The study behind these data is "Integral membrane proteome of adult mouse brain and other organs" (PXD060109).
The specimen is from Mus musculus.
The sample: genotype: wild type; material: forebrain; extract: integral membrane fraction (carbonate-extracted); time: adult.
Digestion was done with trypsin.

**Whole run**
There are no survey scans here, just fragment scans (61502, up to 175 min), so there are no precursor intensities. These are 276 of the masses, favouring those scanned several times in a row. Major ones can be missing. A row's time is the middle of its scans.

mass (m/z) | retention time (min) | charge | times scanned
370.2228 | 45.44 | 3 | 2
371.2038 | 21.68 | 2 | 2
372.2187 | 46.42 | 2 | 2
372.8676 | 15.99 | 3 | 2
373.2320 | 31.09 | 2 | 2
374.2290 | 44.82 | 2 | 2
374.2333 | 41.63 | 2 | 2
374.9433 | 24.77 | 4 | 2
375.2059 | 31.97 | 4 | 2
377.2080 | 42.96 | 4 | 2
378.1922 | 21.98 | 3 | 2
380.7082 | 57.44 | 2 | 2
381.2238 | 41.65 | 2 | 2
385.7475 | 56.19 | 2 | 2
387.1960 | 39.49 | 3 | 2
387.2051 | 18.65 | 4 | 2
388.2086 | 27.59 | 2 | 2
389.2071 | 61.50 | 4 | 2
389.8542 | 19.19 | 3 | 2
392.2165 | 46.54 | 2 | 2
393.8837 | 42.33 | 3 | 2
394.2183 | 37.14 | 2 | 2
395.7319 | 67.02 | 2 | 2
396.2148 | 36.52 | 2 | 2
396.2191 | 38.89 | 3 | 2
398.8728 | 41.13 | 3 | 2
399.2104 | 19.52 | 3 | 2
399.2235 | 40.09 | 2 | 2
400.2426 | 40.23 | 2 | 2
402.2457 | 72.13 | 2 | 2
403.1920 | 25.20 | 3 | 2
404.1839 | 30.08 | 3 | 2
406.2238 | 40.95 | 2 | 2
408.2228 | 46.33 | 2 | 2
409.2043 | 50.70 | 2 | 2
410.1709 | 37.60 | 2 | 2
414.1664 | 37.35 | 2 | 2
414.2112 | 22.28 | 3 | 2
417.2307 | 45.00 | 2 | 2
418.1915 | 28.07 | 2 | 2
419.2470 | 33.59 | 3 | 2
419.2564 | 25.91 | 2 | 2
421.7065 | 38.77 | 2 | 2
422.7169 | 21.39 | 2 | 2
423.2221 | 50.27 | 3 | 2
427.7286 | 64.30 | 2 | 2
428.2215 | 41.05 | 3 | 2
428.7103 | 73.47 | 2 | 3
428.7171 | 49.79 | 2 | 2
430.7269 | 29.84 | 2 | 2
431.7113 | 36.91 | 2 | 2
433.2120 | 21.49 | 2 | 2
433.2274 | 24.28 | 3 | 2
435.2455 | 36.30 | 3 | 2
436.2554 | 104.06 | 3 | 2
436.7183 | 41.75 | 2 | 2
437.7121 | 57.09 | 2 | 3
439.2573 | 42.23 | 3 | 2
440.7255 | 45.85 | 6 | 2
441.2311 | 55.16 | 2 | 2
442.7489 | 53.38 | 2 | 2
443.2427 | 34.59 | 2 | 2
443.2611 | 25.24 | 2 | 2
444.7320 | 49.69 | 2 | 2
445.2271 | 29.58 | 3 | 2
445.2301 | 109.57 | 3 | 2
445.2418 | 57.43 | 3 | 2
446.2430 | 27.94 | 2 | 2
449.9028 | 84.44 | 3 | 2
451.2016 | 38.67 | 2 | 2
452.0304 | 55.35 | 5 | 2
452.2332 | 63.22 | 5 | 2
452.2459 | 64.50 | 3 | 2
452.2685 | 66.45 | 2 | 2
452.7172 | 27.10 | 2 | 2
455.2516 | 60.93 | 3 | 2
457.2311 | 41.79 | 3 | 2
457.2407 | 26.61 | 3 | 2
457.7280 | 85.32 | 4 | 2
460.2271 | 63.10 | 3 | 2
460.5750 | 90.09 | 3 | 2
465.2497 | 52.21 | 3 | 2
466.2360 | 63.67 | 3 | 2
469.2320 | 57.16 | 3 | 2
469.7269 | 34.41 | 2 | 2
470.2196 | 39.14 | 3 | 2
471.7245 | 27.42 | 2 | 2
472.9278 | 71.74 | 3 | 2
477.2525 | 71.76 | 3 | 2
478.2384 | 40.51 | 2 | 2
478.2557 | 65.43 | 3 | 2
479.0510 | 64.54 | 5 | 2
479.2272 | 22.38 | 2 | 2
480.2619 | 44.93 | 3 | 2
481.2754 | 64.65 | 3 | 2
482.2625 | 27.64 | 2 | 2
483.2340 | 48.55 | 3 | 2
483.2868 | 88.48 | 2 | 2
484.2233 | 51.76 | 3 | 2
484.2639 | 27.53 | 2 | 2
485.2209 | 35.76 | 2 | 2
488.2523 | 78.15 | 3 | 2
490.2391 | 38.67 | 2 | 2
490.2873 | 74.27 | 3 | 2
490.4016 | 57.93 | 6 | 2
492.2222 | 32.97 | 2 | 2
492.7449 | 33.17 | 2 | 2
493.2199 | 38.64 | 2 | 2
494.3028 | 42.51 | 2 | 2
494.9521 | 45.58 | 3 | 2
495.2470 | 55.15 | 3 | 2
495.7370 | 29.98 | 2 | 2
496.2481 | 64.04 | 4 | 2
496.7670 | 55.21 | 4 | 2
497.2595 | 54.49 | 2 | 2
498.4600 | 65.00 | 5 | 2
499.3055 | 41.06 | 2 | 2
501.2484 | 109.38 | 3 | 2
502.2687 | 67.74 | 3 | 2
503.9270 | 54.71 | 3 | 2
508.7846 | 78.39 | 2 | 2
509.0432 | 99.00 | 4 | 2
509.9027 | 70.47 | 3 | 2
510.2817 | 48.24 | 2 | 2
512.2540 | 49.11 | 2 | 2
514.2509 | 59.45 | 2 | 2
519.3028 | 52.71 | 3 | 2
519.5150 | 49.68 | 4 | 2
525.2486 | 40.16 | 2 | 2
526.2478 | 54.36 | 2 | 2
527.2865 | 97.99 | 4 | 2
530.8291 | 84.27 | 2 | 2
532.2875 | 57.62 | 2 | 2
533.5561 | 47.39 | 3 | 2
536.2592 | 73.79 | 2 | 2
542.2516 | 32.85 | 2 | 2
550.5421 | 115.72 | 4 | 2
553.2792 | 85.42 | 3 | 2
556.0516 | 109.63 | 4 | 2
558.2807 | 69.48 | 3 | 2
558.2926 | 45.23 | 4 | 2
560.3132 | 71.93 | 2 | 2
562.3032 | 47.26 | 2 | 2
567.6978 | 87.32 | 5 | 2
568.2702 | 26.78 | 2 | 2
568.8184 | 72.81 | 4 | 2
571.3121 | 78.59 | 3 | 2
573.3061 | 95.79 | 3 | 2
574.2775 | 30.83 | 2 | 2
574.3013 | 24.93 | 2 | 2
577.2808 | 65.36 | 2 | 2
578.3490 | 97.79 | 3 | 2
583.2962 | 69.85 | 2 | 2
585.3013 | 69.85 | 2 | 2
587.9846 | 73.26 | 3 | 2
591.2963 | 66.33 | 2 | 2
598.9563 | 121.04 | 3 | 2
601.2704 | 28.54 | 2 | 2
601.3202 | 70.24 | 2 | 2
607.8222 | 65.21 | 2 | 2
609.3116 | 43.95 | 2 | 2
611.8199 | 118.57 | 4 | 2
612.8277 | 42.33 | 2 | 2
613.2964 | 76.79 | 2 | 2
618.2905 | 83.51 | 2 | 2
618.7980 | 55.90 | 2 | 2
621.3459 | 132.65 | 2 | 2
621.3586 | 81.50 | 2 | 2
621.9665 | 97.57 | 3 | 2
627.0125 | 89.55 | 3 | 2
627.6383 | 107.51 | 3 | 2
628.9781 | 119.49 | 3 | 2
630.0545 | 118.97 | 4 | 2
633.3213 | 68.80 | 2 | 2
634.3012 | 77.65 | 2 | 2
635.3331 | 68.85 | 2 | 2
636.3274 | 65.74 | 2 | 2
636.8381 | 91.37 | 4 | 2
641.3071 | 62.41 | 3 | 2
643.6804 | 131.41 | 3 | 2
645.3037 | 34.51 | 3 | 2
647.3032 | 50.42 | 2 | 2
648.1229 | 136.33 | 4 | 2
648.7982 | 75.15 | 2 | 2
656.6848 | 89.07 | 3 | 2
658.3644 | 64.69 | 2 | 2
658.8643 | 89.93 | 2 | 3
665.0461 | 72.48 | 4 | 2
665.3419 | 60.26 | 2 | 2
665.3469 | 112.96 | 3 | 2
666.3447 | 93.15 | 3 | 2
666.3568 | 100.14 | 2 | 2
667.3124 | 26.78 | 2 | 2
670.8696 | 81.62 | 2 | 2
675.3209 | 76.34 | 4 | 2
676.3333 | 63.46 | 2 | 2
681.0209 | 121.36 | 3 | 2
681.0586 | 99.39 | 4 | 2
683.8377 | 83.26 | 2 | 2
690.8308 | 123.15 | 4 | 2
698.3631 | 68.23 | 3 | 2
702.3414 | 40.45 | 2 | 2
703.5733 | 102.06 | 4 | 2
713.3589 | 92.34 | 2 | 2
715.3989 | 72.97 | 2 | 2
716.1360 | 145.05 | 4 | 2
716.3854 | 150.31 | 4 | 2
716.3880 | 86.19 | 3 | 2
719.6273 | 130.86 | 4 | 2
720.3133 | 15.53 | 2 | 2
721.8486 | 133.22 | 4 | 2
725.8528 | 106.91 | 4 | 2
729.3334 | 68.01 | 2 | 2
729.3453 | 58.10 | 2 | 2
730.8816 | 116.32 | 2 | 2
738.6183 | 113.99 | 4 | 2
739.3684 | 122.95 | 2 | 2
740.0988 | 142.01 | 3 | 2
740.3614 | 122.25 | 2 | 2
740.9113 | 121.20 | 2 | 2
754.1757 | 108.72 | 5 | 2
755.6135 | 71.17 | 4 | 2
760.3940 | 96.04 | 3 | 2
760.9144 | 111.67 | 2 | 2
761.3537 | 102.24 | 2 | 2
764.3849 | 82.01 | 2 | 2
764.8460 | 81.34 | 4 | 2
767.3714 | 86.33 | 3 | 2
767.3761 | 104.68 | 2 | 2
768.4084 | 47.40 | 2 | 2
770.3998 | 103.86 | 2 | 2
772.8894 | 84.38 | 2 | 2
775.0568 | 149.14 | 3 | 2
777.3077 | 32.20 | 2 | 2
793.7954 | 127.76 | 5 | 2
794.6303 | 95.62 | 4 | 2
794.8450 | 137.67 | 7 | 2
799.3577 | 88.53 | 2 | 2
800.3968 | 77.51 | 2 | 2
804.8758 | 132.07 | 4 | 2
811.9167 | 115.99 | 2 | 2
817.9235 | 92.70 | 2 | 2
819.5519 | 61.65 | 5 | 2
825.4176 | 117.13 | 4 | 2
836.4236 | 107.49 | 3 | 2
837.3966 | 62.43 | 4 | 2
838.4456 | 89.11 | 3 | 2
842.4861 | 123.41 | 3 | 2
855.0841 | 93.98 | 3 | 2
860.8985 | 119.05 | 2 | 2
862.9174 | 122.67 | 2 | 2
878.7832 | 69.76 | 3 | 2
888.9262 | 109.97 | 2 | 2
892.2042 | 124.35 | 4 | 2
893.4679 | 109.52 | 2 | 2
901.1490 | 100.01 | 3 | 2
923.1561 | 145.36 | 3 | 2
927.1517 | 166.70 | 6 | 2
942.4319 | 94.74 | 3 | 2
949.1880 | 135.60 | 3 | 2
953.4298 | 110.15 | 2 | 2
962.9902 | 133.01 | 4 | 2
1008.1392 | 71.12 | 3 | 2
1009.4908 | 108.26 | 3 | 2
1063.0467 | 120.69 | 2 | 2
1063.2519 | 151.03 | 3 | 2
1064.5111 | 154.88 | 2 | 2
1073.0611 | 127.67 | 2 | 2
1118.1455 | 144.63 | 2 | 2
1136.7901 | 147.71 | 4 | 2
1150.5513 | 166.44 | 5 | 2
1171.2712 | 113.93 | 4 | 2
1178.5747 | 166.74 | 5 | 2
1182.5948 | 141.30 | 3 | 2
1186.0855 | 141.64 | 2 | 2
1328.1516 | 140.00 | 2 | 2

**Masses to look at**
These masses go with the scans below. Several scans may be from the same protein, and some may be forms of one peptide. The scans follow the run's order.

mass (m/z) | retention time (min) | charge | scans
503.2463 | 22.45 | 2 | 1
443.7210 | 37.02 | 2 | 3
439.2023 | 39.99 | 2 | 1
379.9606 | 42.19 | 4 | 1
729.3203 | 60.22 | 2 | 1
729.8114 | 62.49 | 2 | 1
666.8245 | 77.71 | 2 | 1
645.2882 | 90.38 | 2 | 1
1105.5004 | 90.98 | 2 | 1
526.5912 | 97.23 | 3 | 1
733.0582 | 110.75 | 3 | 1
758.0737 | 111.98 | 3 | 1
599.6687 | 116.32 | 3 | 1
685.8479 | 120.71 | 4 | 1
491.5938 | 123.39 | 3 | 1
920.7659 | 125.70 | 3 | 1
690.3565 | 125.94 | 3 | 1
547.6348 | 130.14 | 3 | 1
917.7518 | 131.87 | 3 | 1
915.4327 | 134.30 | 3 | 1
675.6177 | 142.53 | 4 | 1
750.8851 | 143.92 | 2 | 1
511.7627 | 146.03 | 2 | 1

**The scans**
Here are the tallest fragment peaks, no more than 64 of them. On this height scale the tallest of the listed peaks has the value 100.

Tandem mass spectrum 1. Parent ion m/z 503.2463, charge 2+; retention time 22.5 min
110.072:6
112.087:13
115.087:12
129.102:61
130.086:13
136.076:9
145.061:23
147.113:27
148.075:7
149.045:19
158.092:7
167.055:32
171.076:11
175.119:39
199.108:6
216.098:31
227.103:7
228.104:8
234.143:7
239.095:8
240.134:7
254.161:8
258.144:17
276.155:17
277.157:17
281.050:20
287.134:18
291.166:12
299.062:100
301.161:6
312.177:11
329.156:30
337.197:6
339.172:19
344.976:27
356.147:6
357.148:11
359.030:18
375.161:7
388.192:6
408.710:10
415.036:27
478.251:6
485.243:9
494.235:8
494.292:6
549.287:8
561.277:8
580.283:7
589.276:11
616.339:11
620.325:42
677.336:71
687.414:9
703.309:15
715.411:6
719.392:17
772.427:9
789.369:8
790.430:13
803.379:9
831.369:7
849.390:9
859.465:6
Labelled peaks:
Imm-R-NH3: 112.087
Imm-Y: 136.076
a2+: 145.061
y1-NH3+: 158.092
y1+: 175.119
a3+: 301.161
b3+: 329.156
y5++: 339.172
y6-NH3++: 408.710
precursor-H2O++: 494.235
a5+: 561.277
y4+: 580.283
b5+: 589.276
y5+: 677.336
b6+: 703.309
a7+: 803.379
b7+: 831.369
Shortlist: {"GS(fo)RPYNQR": 0.40, "(fo)-GSRPYNQR": 0.30}
These differ only in where the modification sits.
Protein: Plasmolipin (Pllp, Q9DCU2), if the peptide is right

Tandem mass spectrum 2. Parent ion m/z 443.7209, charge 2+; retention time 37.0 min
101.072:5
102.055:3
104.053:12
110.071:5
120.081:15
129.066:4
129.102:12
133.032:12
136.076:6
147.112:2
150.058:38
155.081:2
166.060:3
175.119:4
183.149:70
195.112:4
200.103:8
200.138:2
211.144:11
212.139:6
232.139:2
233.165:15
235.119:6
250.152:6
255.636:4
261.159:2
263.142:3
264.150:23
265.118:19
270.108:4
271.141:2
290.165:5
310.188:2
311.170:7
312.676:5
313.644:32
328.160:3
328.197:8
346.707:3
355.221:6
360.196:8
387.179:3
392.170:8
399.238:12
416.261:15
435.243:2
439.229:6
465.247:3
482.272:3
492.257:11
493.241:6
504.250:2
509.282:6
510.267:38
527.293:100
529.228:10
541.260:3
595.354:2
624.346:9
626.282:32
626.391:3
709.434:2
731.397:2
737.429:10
Labelled peaks:
Imm-H: 110.071
Imm-F: 120.081
y1+: 175.119
y2+: 232.139
a2+: 233.165
b2+: 261.159
y4++: 265.118
y5++: 313.644
y6++: 387.179
y3+: 392.170
y4+: 529.228
y5+: 626.282
Shortlist: {"LFPHC(cam)GR": 0.99}
Protein: V-type proton ATPase subunit d 1 (Atp6v0d1, P51863)

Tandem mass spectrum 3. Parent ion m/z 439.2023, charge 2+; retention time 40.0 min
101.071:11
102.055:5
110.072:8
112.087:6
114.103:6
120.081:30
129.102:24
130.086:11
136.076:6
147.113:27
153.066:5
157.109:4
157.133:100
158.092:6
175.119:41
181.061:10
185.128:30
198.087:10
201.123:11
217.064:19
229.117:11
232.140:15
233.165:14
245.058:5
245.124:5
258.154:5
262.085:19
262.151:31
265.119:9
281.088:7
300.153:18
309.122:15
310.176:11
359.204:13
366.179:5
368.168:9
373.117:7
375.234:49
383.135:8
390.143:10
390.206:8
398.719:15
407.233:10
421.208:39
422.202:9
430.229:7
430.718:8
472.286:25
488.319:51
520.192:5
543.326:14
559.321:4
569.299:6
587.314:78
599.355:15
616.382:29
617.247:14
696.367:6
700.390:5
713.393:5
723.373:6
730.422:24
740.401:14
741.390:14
Labelled peaks:
Imm-H: 110.072
Imm-R-NH3: 112.087
Imm-F: 120.081
y1-H2O+: 157.109
y1-NH3+: 158.092
y1+: 175.119
y2+: 232.140
a2+: 233.165
y5++: 309.122
y3+: 383.135
y4+: 520.192
y5+: 617.247
Shortlist: {"LFPHC(triox)GR": 0.40}
Protein: V-type proton ATPase subunit d 1 (Atp6v0d1, P51863), if the peptide is right

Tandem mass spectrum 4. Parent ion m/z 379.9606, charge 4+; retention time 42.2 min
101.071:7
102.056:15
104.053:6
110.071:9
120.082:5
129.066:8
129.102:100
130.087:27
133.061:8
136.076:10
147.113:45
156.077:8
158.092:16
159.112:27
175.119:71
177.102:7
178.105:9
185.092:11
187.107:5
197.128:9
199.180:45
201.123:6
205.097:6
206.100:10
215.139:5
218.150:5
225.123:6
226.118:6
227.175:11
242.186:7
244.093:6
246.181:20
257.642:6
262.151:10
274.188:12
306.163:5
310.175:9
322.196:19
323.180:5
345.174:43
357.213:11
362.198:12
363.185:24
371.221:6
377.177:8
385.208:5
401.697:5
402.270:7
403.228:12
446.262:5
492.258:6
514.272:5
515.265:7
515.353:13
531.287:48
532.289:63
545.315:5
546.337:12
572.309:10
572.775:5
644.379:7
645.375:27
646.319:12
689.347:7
Labelled peaks:
Imm-E: 102.056
y1-H2O+: 129.102
y1-NH3+: 130.087
y1+: 147.113
b2+: 242.186
y2+: 246.181
y6++: 345.174
y3-H2O+: 357.213
y4+: 446.262
y10-H2O++: 572.775
y6+: 689.347
Shortlist: {"LKIETDKENAEVK": 0.90}
Protein: Kinectin (Ktn1, Q61595)

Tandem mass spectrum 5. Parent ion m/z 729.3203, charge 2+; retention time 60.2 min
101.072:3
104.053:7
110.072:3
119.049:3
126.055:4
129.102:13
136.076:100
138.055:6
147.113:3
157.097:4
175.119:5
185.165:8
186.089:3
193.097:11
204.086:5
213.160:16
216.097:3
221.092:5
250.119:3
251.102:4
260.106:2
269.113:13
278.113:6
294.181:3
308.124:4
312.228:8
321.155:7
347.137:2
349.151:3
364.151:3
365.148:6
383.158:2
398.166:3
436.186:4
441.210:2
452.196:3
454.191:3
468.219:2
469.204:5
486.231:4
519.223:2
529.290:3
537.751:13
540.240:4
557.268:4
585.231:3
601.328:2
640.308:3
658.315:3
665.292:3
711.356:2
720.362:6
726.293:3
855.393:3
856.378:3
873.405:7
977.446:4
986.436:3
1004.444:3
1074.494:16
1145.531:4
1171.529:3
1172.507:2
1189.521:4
Labelled peaks:
Imm-Q: 101.072
Imm-M: 104.053
a2+: 129.102
Imm-Y: 136.076
b2+: 157.097
internal GY-CO: 193.097
internal SQ: 216.097
internal GY: 221.092
y2-H2O+: 251.102
internal QM: 260.106
y2+: 269.113
internal GGY: 278.113
y3-H2O+: 308.124
internal SQM: 347.137
internal AGGY: 349.151
y4-H2O+: 365.148
y4+: 383.158
b5-NH3+: 398.166
y5-H2O+: 436.186
y5+: 454.191
b6-H2O+: 468.219
b6-NH3+: 469.204
b6+: 486.231
b7-NH3+: 540.240
b7+: 557.268
y6+: 585.231
b8-H2O+: 640.308
b8+: 658.315
b10-H2O+: 855.393
b10-NH3+: 856.378
b10+: 873.405
b11-H2O+: 986.436
b11+: 1004.444
b14-NH3+: 1172.507
b14+: 1189.521
Shortlist: {"GVGSNAATSQMAGGYS": 0.99}
Protein: Plasmolipin (Pllp, Q9DCU2)

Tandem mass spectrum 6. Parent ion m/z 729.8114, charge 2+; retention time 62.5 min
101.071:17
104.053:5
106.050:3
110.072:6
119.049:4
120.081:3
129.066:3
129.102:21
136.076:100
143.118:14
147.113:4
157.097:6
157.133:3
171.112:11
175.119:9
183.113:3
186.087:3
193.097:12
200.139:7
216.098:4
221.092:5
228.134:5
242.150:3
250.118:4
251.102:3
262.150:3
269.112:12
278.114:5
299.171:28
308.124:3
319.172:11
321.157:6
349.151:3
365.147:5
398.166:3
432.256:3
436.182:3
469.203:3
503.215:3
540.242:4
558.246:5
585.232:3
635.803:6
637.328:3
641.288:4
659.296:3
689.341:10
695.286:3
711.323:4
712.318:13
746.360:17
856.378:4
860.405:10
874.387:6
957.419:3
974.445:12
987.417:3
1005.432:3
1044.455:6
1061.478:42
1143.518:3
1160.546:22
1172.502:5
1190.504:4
Against scan 5, this peptide measures about 0.98 Da heavier. Shared peaks include scan 5's b2+, y2+ and y6+. Moved by the same mass: scan 5's b7+ to 558.246, b8+ to 659.296, b10+ to 874.387, b11+ to 1005.432, b14+ to 1190.504.
Labelled peaks:
Imm-Q: 101.071
Imm-M: 104.053
y1+: 106.050
a2+: 129.102
Imm-Y: 136.076
b2+: 157.097
internal AGG: 186.087
y2-H2O+: 251.102
y2+: 269.112
internal GGY: 278.114
y3-H2O+: 308.124
internal AGGY: 349.151
y4-H2O+: 365.147
b5-H2O+: 398.166
y5-H2O+: 436.182
b6-H2O+: 469.203
b7-H2O+: 540.242
b7+: 558.246
y6+: 585.232
b8-H2O+: 641.288
b8+: 659.296
b10-H2O+: 856.378
b10+: 874.387
b11-H2O+: 987.417
b11+: 1005.432
b14-H2O+: 1172.502
b14+: 1190.504
Shortlist: {"GVGSN(deam)AATSQMAGGYS": 0.85}
Protein: Plasmolipin (Pllp, Q9DCU2)

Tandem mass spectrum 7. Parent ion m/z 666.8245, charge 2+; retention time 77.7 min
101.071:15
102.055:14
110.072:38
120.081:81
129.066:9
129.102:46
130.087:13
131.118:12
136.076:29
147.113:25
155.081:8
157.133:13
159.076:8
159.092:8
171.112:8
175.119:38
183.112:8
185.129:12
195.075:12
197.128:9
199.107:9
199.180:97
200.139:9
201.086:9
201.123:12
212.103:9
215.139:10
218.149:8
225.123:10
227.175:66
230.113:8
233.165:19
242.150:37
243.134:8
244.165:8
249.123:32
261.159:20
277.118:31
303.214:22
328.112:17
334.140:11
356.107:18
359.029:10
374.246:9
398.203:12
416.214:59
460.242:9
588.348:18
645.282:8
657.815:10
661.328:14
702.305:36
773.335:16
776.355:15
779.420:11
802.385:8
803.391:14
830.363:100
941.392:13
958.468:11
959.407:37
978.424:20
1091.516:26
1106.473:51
Labelled peaks:
internal GA-CO: 101.071
Imm-E: 102.055
Imm-F: 120.081
internal GA: 129.066
y1-H2O+: 129.102
y1-NH3+: 130.087
y1+: 147.113
internal PG: 155.081
a2+: 199.180
internal NP: 212.103
b2+: 227.175
internal LF-CO: 233.165
internal FE-CO: 249.123
internal LF: 261.159
internal FE: 277.118
internal FEG: 334.140
b3+: 374.246
y4-H2O+: 398.203
y4+: 416.214
y6+: 645.282
precursor-H2O++: 657.815
y7+: 702.305
y8+: 773.335
b8+: 803.391
y9+: 830.363
y10-H2O+: 941.392
y10+: 959.407
y11+: 1106.473
Shortlist: {"LLFEGAGS(fo)NPGDK": 0.90}
Protein: V-type proton ATPase subunit d 1 (Atp6v0d1, P51863)

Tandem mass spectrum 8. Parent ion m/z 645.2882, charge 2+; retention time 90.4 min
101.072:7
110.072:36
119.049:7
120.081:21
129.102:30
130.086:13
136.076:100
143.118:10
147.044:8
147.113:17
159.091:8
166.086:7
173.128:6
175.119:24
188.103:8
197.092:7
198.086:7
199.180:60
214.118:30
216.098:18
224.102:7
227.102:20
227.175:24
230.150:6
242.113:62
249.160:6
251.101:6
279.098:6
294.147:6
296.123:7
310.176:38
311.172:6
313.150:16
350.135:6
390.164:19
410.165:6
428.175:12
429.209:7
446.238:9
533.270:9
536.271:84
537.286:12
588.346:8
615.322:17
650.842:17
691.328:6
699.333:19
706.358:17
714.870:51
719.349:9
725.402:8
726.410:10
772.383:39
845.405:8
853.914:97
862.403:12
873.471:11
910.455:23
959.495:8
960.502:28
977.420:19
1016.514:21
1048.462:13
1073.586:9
Labelled peaks:
y1-H2O+: 129.102
y1-NH3+: 130.086
Imm-Y: 136.076
y1+: 147.113
a2+: 214.118
b2-H2O+: 224.102
b2+: 242.113
b3-NH3+: 296.123
y2+: 310.176
b3+: 313.150
internal ADY: 350.135
internal YPE: 390.164
b4-H2O+: 410.165
b4+: 428.175
y4+: 536.271
y5+: 699.333
y6+: 862.403
y7+: 977.420
y8+: 1048.462
Shortlist: {"(fo)-NVADYYPEYK": 0.85}
Protein: V-type proton ATPase subunit d 1 (Atp6v0d1, P51863)

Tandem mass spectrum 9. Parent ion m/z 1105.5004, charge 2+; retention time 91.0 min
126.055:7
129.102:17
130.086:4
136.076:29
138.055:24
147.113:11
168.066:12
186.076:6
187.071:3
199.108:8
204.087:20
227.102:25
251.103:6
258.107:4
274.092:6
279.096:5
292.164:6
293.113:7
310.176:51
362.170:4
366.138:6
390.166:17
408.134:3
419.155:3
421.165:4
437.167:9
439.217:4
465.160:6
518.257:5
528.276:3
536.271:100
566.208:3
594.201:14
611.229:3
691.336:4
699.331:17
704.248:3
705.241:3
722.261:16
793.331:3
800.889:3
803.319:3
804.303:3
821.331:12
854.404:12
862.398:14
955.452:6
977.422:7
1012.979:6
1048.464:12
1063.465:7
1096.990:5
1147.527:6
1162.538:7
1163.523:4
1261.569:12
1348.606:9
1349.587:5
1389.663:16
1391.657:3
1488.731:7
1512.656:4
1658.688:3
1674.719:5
Against scan 8, the neutral mass is about 920.42 Da heavier. The peaks in common include scan 8's y1+, y2+, y4+, y5+, y6+, y7+ and y8+. Shifted by that mass: that scan's b2+ to 1162.538 (b10+ here), b4+ to 1348.606 (b12+ here).
Labelled peaks:
y1-H2O+: 129.102
y1-NH3+: 130.086
Imm-Y: 136.076
y1+: 147.113
b2+: 187.071
internal PE-CO: 199.108
internal PE: 227.102
internal DY-CO: 251.103
internal EQ: 258.107
internal DY: 279.096
y2-H2O+: 292.164
internal YE: 293.113
y2+: 310.176
internal YPE: 390.166
a4+: 437.167
y3+: 439.217
b4+: 465.160
y4-H2O+: 518.257
y4+: 536.271
a5+: 566.208
b5+: 594.201
y5+: 699.331
b6-H2O+: 704.248
b6-NH3+: 705.241
b6+: 722.261
a7+: 793.331
b7-H2O+: 803.319
b7-NH3+: 804.303
b7+: 821.331
y6+: 862.398
y7+: 977.422
y8+: 1048.464
b9+: 1063.465
precursor-NH3++: 1096.990
y9+: 1147.527
b10+: 1162.538
y10+: 1261.569
b12+: 1348.606
y11+: 1389.663
y12+: 1488.731
b14+: 1674.719
Shortlist: {"ADDYEQVKNVADYYPEYK": 0.99}
Protein: V-type proton ATPase subunit d 1 (Atp6v0d1, P51863)

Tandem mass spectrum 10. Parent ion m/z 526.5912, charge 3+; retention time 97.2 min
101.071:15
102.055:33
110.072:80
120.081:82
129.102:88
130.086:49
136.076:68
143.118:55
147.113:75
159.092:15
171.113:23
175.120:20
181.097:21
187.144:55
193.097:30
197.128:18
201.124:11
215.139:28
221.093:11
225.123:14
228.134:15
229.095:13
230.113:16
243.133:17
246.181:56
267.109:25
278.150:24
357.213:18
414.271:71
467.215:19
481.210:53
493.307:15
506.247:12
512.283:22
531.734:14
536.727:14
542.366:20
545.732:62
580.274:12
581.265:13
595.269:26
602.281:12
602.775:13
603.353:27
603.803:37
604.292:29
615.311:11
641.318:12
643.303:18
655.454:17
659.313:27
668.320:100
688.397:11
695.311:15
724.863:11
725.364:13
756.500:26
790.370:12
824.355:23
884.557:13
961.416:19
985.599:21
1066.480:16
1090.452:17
Labelled peaks:
a1+: 102.055
Imm-H: 110.072
Imm-F: 120.081
y1-H2O+: 129.102
y1-NH3+: 130.086
y1+: 147.113
a2+: 215.139
b2-H2O+: 225.123
b2+: 243.133
y2+: 246.181
y3-H2O+: 357.213
y4+: 512.283
b9++: 602.281
y9++: 603.803
a5+: 615.311
y5+: 641.318
b5+: 643.303
y10-H2O++: 659.313
y10++: 668.320
y11++: 724.863
y11++ isotope: 725.364
b6+: 790.370
b8+: 1066.480
Shortlist: {"(fo)-TLEDRFFEHEVK": 0.80, "T(fo)LEDRFFEHEVK": 0.10}
These differ only in where the modification sits.
Protein: V-type proton ATPase subunit d 1 (Atp6v0d1, P51863)

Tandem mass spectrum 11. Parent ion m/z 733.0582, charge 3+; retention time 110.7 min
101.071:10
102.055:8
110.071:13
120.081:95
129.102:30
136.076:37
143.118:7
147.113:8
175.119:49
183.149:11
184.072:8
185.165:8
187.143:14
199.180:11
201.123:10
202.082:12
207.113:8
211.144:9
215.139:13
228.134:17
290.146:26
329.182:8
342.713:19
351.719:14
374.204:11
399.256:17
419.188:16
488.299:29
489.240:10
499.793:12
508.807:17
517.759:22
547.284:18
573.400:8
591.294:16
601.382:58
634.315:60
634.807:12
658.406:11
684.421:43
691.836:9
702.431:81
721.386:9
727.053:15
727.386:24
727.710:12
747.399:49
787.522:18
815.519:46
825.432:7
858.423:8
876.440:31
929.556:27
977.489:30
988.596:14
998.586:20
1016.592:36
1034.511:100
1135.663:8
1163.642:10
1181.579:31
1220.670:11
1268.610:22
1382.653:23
Labelled peaks:
Imm-E: 102.055
Imm-F: 120.081
y1+: 175.119
internal NS-H2O: 184.072
internal IT-CO: 187.143
internal LS: 201.123
internal NS: 202.082
internal IT: 215.139
internal IN: 228.134
y2+: 290.146
internal TIN: 329.182
b6-H2O++: 342.713
b6++: 351.719
y6++: 374.204
b7-H2O++: 399.256
y3+: 419.188
b4+: 488.299
b9-H2O++: 499.793
y9++: 517.759
y4+: 547.284
y10++: 591.294
b5+: 601.382
y5+: 634.315
y11++: 634.807
b6-H2O+: 684.421
y12++: 691.836
b6+: 702.431
precursor-H2O+++: 727.053
precursor-NH3+++: 727.386
y6+: 747.399
a7+: 787.522
b7+: 815.519
y7-H2O+: 858.423
y7+: 876.440
b8+: 929.556
y8+: 977.489
a9+: 988.596
b9-H2O+: 998.586
b9+: 1016.592
y9+: 1034.511
y10+: 1181.579
b11+: 1220.670
y11+: 1268.610
y12+: 1382.653
Shortlist: {"RAFIITINSFGTELSKEDR": 0.99}
Protein: V-type proton ATPase subunit d 1 (Atp6v0d1, P51863)

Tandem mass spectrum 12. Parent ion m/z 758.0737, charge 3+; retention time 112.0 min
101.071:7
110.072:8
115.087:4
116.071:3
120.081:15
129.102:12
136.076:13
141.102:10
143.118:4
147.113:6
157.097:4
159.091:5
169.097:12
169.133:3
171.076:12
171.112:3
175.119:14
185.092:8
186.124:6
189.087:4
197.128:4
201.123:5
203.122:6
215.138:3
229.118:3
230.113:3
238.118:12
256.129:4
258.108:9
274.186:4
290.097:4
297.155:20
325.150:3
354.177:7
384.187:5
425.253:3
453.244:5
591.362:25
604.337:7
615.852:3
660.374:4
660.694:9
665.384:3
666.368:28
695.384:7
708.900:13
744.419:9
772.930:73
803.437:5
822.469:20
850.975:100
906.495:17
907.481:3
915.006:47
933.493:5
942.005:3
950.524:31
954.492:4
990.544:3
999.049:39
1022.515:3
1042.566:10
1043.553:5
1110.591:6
Labelled peaks:
Imm-Q: 101.071
Imm-F: 120.081
internal GV-CO: 129.102
internal PA-CO: 141.102
internal LG-CO: 143.118
internal GV: 157.097
internal PA: 169.097
b2-H2O+: 171.076
internal LG: 171.112
y1+: 175.119
internal SP: 185.092
b2+: 189.087
internal DL-CO: 201.123
internal DL: 229.118
internal SPA-H2O: 238.118
internal SPA: 256.129
b3-H2O+: 258.108
y2+: 274.186
internal PAQ: 297.155
internal PAQG: 354.177
internal SPAQ: 384.187
internal PAQGV: 453.244
y5+: 591.362
y11++: 615.852
y12++: 665.384
y20+++: 666.368
y21+++: 695.384
y13++: 708.900
y14++: 744.419
y15++: 772.930
y7+: 803.437
y16++: 822.469
y17++: 850.975
y18-NH3++: 906.495
y18++: 915.006
y19-NH3++: 942.005
y19++: 950.524
y20-NH3++: 990.544
y20++: 999.049
y21++: 1042.566
Shortlist: {"TSSPAQGVGASVSALRPDLGFVR": 0.99}
Protein: Plasmolipin (Pllp, Q9DCU2)

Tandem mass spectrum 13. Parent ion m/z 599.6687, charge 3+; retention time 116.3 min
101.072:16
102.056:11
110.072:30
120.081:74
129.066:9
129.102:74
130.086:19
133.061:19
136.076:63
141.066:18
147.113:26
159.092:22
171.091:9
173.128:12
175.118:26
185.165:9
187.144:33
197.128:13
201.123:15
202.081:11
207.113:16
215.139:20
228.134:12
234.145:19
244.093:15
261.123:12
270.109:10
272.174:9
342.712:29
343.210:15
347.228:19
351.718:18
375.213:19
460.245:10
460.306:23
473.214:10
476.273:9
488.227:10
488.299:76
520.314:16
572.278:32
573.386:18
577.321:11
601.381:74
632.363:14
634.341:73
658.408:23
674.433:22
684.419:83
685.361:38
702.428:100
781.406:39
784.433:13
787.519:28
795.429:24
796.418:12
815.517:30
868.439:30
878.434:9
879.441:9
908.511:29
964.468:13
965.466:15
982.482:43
Relative to scan 11, this peptide measures about 400.17 Da lighter. Recurring here: that scan's b4+, b5+, b6+, b6++ and b7+. Shifted by that mass: scan 11's y4+ to 147.113 (y1+ here), y5+ to 234.145 (y2+ here), y6+ to 347.228 (y3+ here), y7+ to 476.273 (y4+ here), y8+ to 577.321 (y5+ here).
Labelled peaks:
Imm-E: 102.056
Imm-F: 120.081
y1-H2O+: 129.102
y1-NH3+: 130.086
y1+: 147.113
internal LS-CO: 173.128
internal IT-CO: 187.144
internal IT-H2O: 197.128
internal LS: 201.123
internal NS: 202.081
internal IT: 215.139
internal IN: 228.134
y2+: 234.145
b6-H2O++: 342.712
y3+: 347.228
b6++: 351.718
b3+: 375.213
a4+: 460.306
y4+: 476.273
b4+: 488.299
a5+: 573.386
y5+: 577.321
b5+: 601.381
y6+: 634.341
a6+: 674.433
b6-H2O+: 684.419
b6+: 702.428
y7+: 781.406
a7+: 787.519
b7+: 815.517
y8+: 868.439
y9-H2O+: 964.468
y9-H2O+ isotope: 965.466
y9+: 982.482
Shortlist: {"RAFIITINSFGTELSK": 0.99}
Protein: V-type proton ATPase subunit d 1 (Atp6v0d1, P51863)

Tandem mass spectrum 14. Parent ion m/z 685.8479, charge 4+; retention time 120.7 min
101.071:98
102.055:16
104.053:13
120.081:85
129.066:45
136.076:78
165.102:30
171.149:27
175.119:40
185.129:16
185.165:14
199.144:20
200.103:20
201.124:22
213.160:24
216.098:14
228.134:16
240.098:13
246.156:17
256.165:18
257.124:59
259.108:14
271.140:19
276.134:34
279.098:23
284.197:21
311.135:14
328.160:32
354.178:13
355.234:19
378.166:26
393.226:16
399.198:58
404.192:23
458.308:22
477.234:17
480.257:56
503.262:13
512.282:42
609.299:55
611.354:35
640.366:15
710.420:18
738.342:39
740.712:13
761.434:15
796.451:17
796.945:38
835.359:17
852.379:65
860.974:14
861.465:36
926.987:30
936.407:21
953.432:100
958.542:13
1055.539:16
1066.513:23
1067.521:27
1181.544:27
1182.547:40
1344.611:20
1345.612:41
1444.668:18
Labelled peaks:
Imm-Q: 101.071
Imm-E: 102.055
Imm-M: 104.053
Imm-F: 120.081
y1+: 175.119
b2-NH3+: 259.108
b2+: 276.134
internal GIL: 284.197
b3+: 404.192
y4+: 458.308
b4+: 503.262
y11++: 640.366
y13++: 761.434
y14++: 796.945
y15++: 861.465
y16++: 926.987
y8+: 958.542
y18++: 1055.539
b12-NH3+: 1444.668
Shortlist: {"FQQVQEQMEAEIAHLKQEN(deam)GILR": 0.90, "FQQVQEQMEAEIAHLKQ(deam)ENGILR": 0.05}
These differ only in where the modification sits.
Protein: Kinectin (Ktn1, Q61595)

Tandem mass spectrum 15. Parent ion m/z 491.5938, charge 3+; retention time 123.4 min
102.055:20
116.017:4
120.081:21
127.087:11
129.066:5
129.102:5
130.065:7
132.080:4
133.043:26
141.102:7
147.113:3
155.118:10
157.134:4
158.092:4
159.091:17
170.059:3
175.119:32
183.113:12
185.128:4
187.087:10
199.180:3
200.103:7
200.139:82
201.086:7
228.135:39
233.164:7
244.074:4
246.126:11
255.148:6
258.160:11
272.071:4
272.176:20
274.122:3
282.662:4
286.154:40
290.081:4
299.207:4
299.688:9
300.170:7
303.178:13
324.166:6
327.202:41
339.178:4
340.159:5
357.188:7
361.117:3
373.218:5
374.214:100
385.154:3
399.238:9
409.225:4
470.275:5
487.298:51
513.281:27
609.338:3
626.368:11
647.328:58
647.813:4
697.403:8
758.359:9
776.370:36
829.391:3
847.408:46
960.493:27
Labelled peaks:
Imm-E: 102.055
Imm-C(cam): 133.043
internal IA-CO: 157.134
y1-NH3+: 158.092
Imm-W: 159.091
y1+: 175.119
internal IA: 185.128
internal AQ: 200.103
a2+: 200.139
internal AE: 201.086
b2+: 228.135
internal C(cam)I-CO: 246.126
internal EC(cam)-H2O: 272.071
internal WI-CO: 272.176
internal C(cam)I: 274.122
y2-NH3+: 286.154
internal EC(cam): 290.081
a3+: 299.207
internal WI: 300.170
y2+: 303.178
y5++: 324.166
b3+: 327.202
y3-NH3+: 357.188
internal AEC(cam): 361.117
y3+: 374.214
internal IVW: 399.238
y4-NH3+: 470.275
y4+: 487.298
b4+: 513.281
b5-NH3+: 609.338
b5+: 626.368
y5+: 647.328
b6+: 697.403
y6-H2O+: 758.359
y6+: 776.370
y7-H2O+: 829.391
y7+: 847.408
y8+: 960.493
Shortlist: {"NIVWIAEC(cam)IAQR": 0.99}
Protein: V-type proton ATPase subunit d 1 (Atp6v0d1, P51863)

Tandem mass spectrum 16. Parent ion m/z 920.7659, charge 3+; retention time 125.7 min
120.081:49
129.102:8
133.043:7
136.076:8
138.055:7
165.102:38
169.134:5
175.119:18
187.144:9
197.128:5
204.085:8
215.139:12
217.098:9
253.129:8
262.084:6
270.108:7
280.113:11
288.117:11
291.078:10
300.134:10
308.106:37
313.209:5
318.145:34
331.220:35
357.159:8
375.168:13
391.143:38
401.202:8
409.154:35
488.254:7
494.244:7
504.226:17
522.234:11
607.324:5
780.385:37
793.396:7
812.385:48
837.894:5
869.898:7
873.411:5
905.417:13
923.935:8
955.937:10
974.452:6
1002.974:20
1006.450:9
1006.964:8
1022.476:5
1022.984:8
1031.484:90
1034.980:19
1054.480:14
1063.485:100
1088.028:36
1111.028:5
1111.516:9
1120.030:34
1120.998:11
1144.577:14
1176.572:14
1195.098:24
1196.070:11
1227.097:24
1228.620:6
Labelled peaks:
Imm-F: 120.081
Imm-C(cam): 133.043
y1+: 175.119
internal TL-CO: 187.144
internal TL-H2O: 197.128
internal TL: 215.139
internal C(cam)T: 262.084
internal TAD-H2O: 270.108
a2+: 280.113
internal TAD: 288.117
b2+: 308.106
y2-H2O+: 313.209
y2+: 331.220
internal C(cam)TL-H2O: 357.159
internal C(cam)TL: 375.168
b3-H2O+: 391.143
b3+: 409.154
internal C(cam)TLL: 488.254
a4+: 494.244
b4-H2O+: 504.226
b4+: 522.234
y13-CH4SO++: 780.385
y6+: 793.396
y13++: 812.385
y14-CH4SO++: 837.894
y14++: 869.898
y15++: 905.417
y16++: 955.937
y18-CH4SO++: 1002.974
y19-CH4SO++: 1031.484
y18++: 1034.980
y19-H2O++: 1054.480
y19++: 1063.485
y20-CH4SO++: 1088.028
y20-H2O++: 1111.028
y20-NH3++: 1111.516
y20++: 1120.030
y21-CH4SO++: 1144.577
y21++: 1176.572
y22-CH4SO++: 1195.098
y22++: 1227.097
y10-NH3+: 1228.620
Shortlist: {"FC(cam)TLLGGTTADAM(ox)C(cam)PILEFEADRR": 0.99}
Protein: V-type proton ATPase subunit d 1 (Atp6v0d1, P51863)

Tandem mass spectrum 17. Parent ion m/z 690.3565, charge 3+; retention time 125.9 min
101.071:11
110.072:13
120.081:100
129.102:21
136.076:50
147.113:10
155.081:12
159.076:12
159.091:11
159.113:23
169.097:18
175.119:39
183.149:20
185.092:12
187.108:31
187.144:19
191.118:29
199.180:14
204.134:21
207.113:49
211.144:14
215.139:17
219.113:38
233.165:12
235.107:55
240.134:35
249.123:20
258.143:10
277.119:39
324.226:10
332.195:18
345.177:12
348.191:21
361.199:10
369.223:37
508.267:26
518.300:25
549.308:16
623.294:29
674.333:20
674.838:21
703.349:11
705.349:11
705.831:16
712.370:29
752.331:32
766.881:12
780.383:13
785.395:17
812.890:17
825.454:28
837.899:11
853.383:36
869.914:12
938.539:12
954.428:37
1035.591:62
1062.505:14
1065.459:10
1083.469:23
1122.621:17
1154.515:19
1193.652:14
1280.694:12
Labelled peaks:
Imm-F: 120.081
y1+: 175.119
a2+: 191.118
b2+: 219.113
b3+: 332.195
y12++: 705.831
y14++: 812.890
y9+: 1062.505
Shortlist: {"AFIITINSFGTELS(fo)KEDR": 0.25, "AFIITINSFGT(fo)ELSKEDR": 0.10}
These differ only in where the modification sits.
Protein: V-type proton ATPase subunit d 1 (Atp6v0d1, P51863), if the peptide is right

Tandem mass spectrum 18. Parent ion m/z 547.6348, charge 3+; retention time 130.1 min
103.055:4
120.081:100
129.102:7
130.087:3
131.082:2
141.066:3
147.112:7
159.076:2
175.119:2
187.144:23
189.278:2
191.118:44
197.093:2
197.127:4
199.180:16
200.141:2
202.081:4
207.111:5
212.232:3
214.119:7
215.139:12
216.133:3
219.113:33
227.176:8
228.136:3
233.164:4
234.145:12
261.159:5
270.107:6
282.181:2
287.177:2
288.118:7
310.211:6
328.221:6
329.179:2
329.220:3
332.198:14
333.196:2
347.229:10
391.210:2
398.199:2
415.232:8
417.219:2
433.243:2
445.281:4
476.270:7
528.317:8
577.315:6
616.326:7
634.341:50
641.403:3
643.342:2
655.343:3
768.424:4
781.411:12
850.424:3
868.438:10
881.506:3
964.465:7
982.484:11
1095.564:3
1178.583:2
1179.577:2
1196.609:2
Against scan 13, the neutral mass is about 156.10 Da lighter. Recurring here: scan 13's y2+, y3+, y4+, y5+, y6+, y7+, y8+ and y9+. Shifted by that mass: that scan's b3+ to 219.113 (b2+ here), b4+ to 332.198 (b3+ here), b5+ to 445.281 (b4+ here).
Labelled peaks:
Imm-F: 120.081
y1-H2O+: 129.102
y1-NH3+: 130.087
internal GT-CO: 131.082
internal GT-H2O: 141.066
y1+: 147.112
internal GT: 159.076
internal IT-CO: 187.144
a2+: 191.118
internal IT-H2O: 197.127
internal II-CO: 199.180
internal IN-CO: 200.141
internal NS: 202.081
internal IT: 215.139
y2-H2O+: 216.133
b2+: 219.113
internal II: 227.176
internal IN: 228.136
internal FI-CO: 233.164
y2+: 234.145
internal FI: 261.159
internal GTE-H2O: 270.107
internal GTE: 288.118
internal IIT-H2O: 310.211
internal IIT: 328.221
y3-H2O+: 329.220
b3+: 332.198
y3+: 347.229
y7++: 391.210
b4+: 445.281
y4+: 476.270
b5-H2O+: 528.317
y5+: 577.315
y6-H2O+: 616.326
y6+: 634.341
b6-H2O+: 641.403
y12++: 655.343
y7+: 781.411
y8-H2O+: 850.424
y8+: 868.438
y9-H2O+: 964.465
y9+: 982.484
y10+: 1095.564
y11-H2O+: 1178.583
y11-NH3+: 1179.577
y11+: 1196.609
Shortlist: {"AFIITINSFGTELSK": 0.99}
Protein: V-type proton ATPase subunit d 1 (Atp6v0d1, P51863)

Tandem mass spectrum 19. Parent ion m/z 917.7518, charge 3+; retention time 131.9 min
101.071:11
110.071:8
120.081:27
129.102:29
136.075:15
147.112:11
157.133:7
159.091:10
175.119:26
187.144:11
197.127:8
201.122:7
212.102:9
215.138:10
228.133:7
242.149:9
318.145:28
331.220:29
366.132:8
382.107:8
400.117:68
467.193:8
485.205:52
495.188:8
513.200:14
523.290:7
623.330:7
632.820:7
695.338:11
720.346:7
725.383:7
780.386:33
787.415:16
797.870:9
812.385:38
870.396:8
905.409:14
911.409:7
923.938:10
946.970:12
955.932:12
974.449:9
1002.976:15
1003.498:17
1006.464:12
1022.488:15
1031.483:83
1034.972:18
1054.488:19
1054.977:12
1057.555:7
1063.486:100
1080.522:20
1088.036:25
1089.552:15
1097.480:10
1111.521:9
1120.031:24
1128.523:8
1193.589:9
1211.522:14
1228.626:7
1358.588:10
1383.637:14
Labelled peaks:
Imm-F: 120.081
y1+: 175.119
internal TL-CO: 187.144
internal TL-H2O: 197.127
internal TL: 215.138
internal LGG: 228.133
y2+: 331.220
internal C(triox)TL: 366.132
b3-H2O+: 382.107
b3+: 400.117
a4+: 485.205
b4-H2O+: 495.188
b4+: 513.200
y10++: 623.330
y13-CH4SO++: 780.386
y13++: 812.385
y15++: 905.409
y16-CH4SO++: 923.938
y16++: 955.932
y18-CH4SO++: 1002.976
y17++: 1006.464
y19-CH4SO++: 1031.483
y18++: 1034.972
y19-H2O++: 1054.488
y19-NH3++: 1054.977
y19++: 1063.486
y20-NH3++: 1111.521
y20++: 1120.031
y10-NH3+: 1228.626
Shortlist: {"FC(triox)TLLGGTTADAM(ox)C(cam)PILEFEADRR": 0.40}
Protein: V-type proton ATPase subunit d 1 (Atp6v0d1, P51863), if the peptide is right

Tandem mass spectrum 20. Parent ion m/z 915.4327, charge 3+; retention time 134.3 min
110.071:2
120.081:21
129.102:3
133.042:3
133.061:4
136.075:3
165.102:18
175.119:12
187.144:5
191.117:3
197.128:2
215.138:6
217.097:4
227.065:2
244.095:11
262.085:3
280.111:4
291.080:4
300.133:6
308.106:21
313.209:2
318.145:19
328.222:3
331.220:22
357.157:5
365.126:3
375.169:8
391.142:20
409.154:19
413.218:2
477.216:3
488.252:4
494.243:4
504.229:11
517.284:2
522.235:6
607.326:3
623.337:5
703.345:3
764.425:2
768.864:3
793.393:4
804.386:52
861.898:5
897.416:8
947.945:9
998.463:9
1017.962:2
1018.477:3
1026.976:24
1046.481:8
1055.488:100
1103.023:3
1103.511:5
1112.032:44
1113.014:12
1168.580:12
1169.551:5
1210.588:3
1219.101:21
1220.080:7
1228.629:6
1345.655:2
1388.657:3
Relative to scan 16, this peptide measures about 16.00 Da lighter. Recurring here: that scan's b2+, b3+, b4+, y1+, y2+ and y6+. Shifted by that mass, divided by the ion's charge: scan 16's y13++ to 804.386, y14++ to 861.898, y15++ to 897.416, y16++ to 947.945, y18++ to 1026.976.
Labelled peaks:
Imm-F: 120.081
Imm-C(cam): 133.042
y1+: 175.119
internal TL-CO: 187.144
internal TL-H2O: 197.128
internal TL: 215.138
internal C(cam)T: 262.085
a2+: 280.111
b2+: 308.106
y2-H2O+: 313.209
internal TLL: 328.222
y2+: 331.220
internal C(cam)TL-H2O: 357.157
internal C(cam)TL: 375.169
b3-H2O+: 391.142
b3+: 409.154
internal C(cam)TLL: 488.252
a4+: 494.243
b4-H2O+: 504.229
y4+: 517.284
b4+: 522.235
y10++: 623.337
y11++: 703.345
y12++: 768.864
y6+: 793.393
y13++: 804.386
y14++: 861.898
y15++: 897.416
y16++: 947.945
y17++: 998.463
y18-H2O++: 1017.962
y18++: 1026.976
y19-H2O++: 1046.481
y19++: 1055.488
y20-H2O++: 1103.023
y20-NH3++: 1103.511
y20++: 1112.032
y21++: 1168.580
y22-NH3++: 1210.588
y22++: 1219.101
y10-NH3+: 1228.629
y11-NH3+: 1388.657
Shortlist: {"FC(cam)TLLGGTTADAMC(cam)PILEFEADRR": 0.99}
Protein: V-type proton ATPase subunit d 1 (Atp6v0d1, P51863)

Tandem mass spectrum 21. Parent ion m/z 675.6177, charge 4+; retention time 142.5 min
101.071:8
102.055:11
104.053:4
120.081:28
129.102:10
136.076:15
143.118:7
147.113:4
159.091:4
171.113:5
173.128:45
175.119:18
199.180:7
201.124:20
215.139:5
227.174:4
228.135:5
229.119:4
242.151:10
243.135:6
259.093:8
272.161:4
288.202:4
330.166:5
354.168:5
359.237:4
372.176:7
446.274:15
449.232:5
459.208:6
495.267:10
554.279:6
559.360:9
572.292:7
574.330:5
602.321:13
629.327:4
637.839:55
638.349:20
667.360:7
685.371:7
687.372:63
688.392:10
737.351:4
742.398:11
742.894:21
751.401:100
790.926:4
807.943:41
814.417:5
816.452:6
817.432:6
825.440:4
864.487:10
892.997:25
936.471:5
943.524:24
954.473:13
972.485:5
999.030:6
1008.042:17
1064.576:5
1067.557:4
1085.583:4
Labelled peaks:
Imm-Q: 101.071
Imm-E: 102.055
internal GL-CO: 143.118
internal GL: 171.113
a2+: 173.128
y1+: 175.119
internal LL-CO: 199.180
b2+: 201.124
internal EL-CO: 215.139
internal LL: 227.174
internal QV: 228.135
internal VE: 229.119
internal IQ: 242.151
internal EL: 243.135
internal EE: 259.093
internal TGL: 272.161
y2+: 288.202
b3+: 330.166
internal EEL-H2O: 354.168
y3+: 359.237
internal EEL: 372.176
y4+: 446.274
b4+: 459.208
b5-H2O+: 554.279
y5+: 559.360
b5+: 572.292
y10++: 602.321
y11-NH3++: 629.327
y11++: 637.839
b6-H2O+: 667.360
b6+: 685.371
y12++: 687.372
y6+: 688.392
y13-H2O++: 742.398
y13-NH3++: 742.894
y13++: 751.401
y14++: 807.943
b7+: 814.417
y7+: 817.432
y15++: 864.487
y16++: 892.997
y17++: 943.524
b9-H2O+: 954.473
b9+: 972.485
y18-H2O++: 999.030
y18++: 1008.042
y19++: 1064.576
b10-H2O+: 1067.557
b10+: 1085.583
Shortlist: {"TVEELLETGLIQVATREEELSAIR": 0.99}
Protein: Kinectin (Ktn1, Q61595)

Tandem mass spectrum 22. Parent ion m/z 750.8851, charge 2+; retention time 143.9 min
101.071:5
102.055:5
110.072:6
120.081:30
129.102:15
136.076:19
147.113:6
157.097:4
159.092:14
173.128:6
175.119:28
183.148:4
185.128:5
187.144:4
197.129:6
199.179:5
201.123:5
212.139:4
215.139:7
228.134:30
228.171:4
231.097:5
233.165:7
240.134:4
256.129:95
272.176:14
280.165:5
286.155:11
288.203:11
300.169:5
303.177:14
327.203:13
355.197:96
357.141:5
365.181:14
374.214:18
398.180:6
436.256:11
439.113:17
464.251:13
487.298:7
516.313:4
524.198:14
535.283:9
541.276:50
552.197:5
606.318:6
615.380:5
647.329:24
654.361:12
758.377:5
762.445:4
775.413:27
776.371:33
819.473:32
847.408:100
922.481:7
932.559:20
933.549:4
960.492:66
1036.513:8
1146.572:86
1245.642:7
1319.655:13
Against scan 15, the neutral mass is about 28.00 Da heavier. The peaks in common include scan 15's y1+, y2+, y3+, y4+, y5+, y6+, y7+ and y8+. Moved by the same mass: that scan's b2+ to 256.129, b3+ to 355.197, b4+ to 541.276, b5+ to 654.361.
Labelled peaks:
Imm-Q: 101.071
Imm-E: 102.055
Imm-W: 159.092
y1+: 175.119
internal IA: 185.128
a2+: 228.134
b2+: 256.129
internal WI-CO: 272.176
internal VW: 286.155
internal WI: 300.169
y2+: 303.177
a3+: 327.203
b3+: 355.197
y3+: 374.214
y4+: 487.298
b4+: 541.276
y5+: 647.329
b5+: 654.361
y6+: 776.371
y7+: 847.408
y8+: 960.492
y9+: 1146.572
y10+: 1245.642
Shortlist: {"(fo)-NIVWIAEC(cam)IAQR": 0.90}
Protein: V-type proton ATPase subunit d 1 (Atp6v0d1, P51863)

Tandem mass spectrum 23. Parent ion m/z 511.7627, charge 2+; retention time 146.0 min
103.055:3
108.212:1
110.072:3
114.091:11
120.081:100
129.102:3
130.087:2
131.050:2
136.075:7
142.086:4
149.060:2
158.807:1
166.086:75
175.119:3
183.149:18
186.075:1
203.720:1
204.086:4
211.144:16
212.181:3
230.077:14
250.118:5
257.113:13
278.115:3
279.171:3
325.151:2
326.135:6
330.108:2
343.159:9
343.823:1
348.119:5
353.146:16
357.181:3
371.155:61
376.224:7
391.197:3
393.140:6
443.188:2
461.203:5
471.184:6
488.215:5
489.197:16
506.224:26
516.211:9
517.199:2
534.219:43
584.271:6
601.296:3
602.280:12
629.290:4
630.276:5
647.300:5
Labelled peaks:
a1+: 114.091
Imm-F: 120.081
Imm-Y: 136.075
b1+: 142.086
y1+: 166.086
internal IP-CO: 183.149
internal IP: 211.144
internal DN: 230.077
internal NY-CO: 250.118
b2+: 257.113
internal NY: 278.115
y2+: 279.171
a3+: 343.159
b3-H2O+: 353.146
b3+: 371.155
y3+: 376.224
internal NYI: 391.197
internal DNY: 393.140
a4+: 506.224
b4-H2O+: 516.211
b4+: 534.219
b5-H2O+: 629.290
b5-NH3+: 630.276
b5+: 647.300
Shortlist: {"(fo)-IDNYIPIF": 0.70}
Protein: V-type proton ATPase subunit d 1 (Atp6v0d1, P51863), if the peptide is right

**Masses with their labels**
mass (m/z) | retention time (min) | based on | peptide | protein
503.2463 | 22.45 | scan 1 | GS(fo)RPYNQR (only a guess) | Pllp, if the peptide is right
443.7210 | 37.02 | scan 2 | LFPHC(cam)GR | Atp6v0d1
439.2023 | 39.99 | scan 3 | LFPHC(triox)GR (only a guess) | Atp6v0d1, if the peptide is right
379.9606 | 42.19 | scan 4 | LKIETDKENAEVK | Ktn1
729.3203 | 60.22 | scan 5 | GVGSNAATSQMAGGYS | Pllp
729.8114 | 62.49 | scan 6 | GVGSN(deam)AATSQMAGGYS | Pllp
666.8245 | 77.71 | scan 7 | LLFEGAGS(fo)NPGDK | Atp6v0d1
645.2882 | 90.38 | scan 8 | (fo)-NVADYYPEYK | Atp6v0d1
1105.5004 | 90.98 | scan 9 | ADDYEQVKNVADYYPEYK | Atp6v0d1
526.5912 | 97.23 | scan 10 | (fo)-TLEDRFFEHEVK (site uncertain) | Atp6v0d1
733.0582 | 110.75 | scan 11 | RAFIITINSFGTELSKEDR | Atp6v0d1
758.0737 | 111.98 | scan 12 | TSSPAQGVGASVSALRPDLGFVR | Pllp
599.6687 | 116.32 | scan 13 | RAFIITINSFGTELSK | Atp6v0d1
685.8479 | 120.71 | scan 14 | FQQVQEQMEAEIAHLKQEN(deam)GILR (site uncertain) | Ktn1
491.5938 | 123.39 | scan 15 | NIVWIAEC(cam)IAQR | Atp6v0d1
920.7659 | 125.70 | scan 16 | FC(cam)TLLGGTTADAM(ox)C(cam)PILEFEADRR | Atp6v0d1
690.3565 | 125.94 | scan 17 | AFIITINSFGTELS(fo)KEDR (only a guess) | Atp6v0d1, if the peptide is right
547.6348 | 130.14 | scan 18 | AFIITINSFGTELSK | Atp6v0d1
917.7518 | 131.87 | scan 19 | FC(triox)TLLGGTTADAM(ox)C(cam)PILEFEADRR (only a guess) | Atp6v0d1, if the peptide is right
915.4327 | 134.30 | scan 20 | FC(cam)TLLGGTTADAMC(cam)PILEFEADRR | Atp6v0d1
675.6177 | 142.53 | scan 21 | TVEELLETGLIQVATREEELSAIR | Ktn1
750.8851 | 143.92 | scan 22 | (fo)-NIVWIAEC(cam)IAQR | Atp6v0d1
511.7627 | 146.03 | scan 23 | (fo)-IDNYIPIF (uncertain) | Atp6v0d1, if the peptide is right

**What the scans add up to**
- Scans 2, 7, 8, 9, 10, 11, 13, 15, 16, 18, 20 and 22: 10 peptides of V-type proton ATPase subunit d 1 (Atp6v0d1, P51863). These scans cover residues 196-237, 240-246, 258-300 and 328-339 of its 351 residues. Scans 3, 17, 19 and 23 may belong here too.
- Scans 4, 14 and 21: 3 peptides of Kinectin (Ktn1, Q61595). These scans cover residues 274-286, 411-433 and 749-772 of its 1327 residues.
- Scans 5, 6 and 12: 2 peptides of Plasmolipin (Pllp, Q9DCU2). These scans cover residues 12-34 and 167-182 of its 182 residues. Scan 1 may belong here too.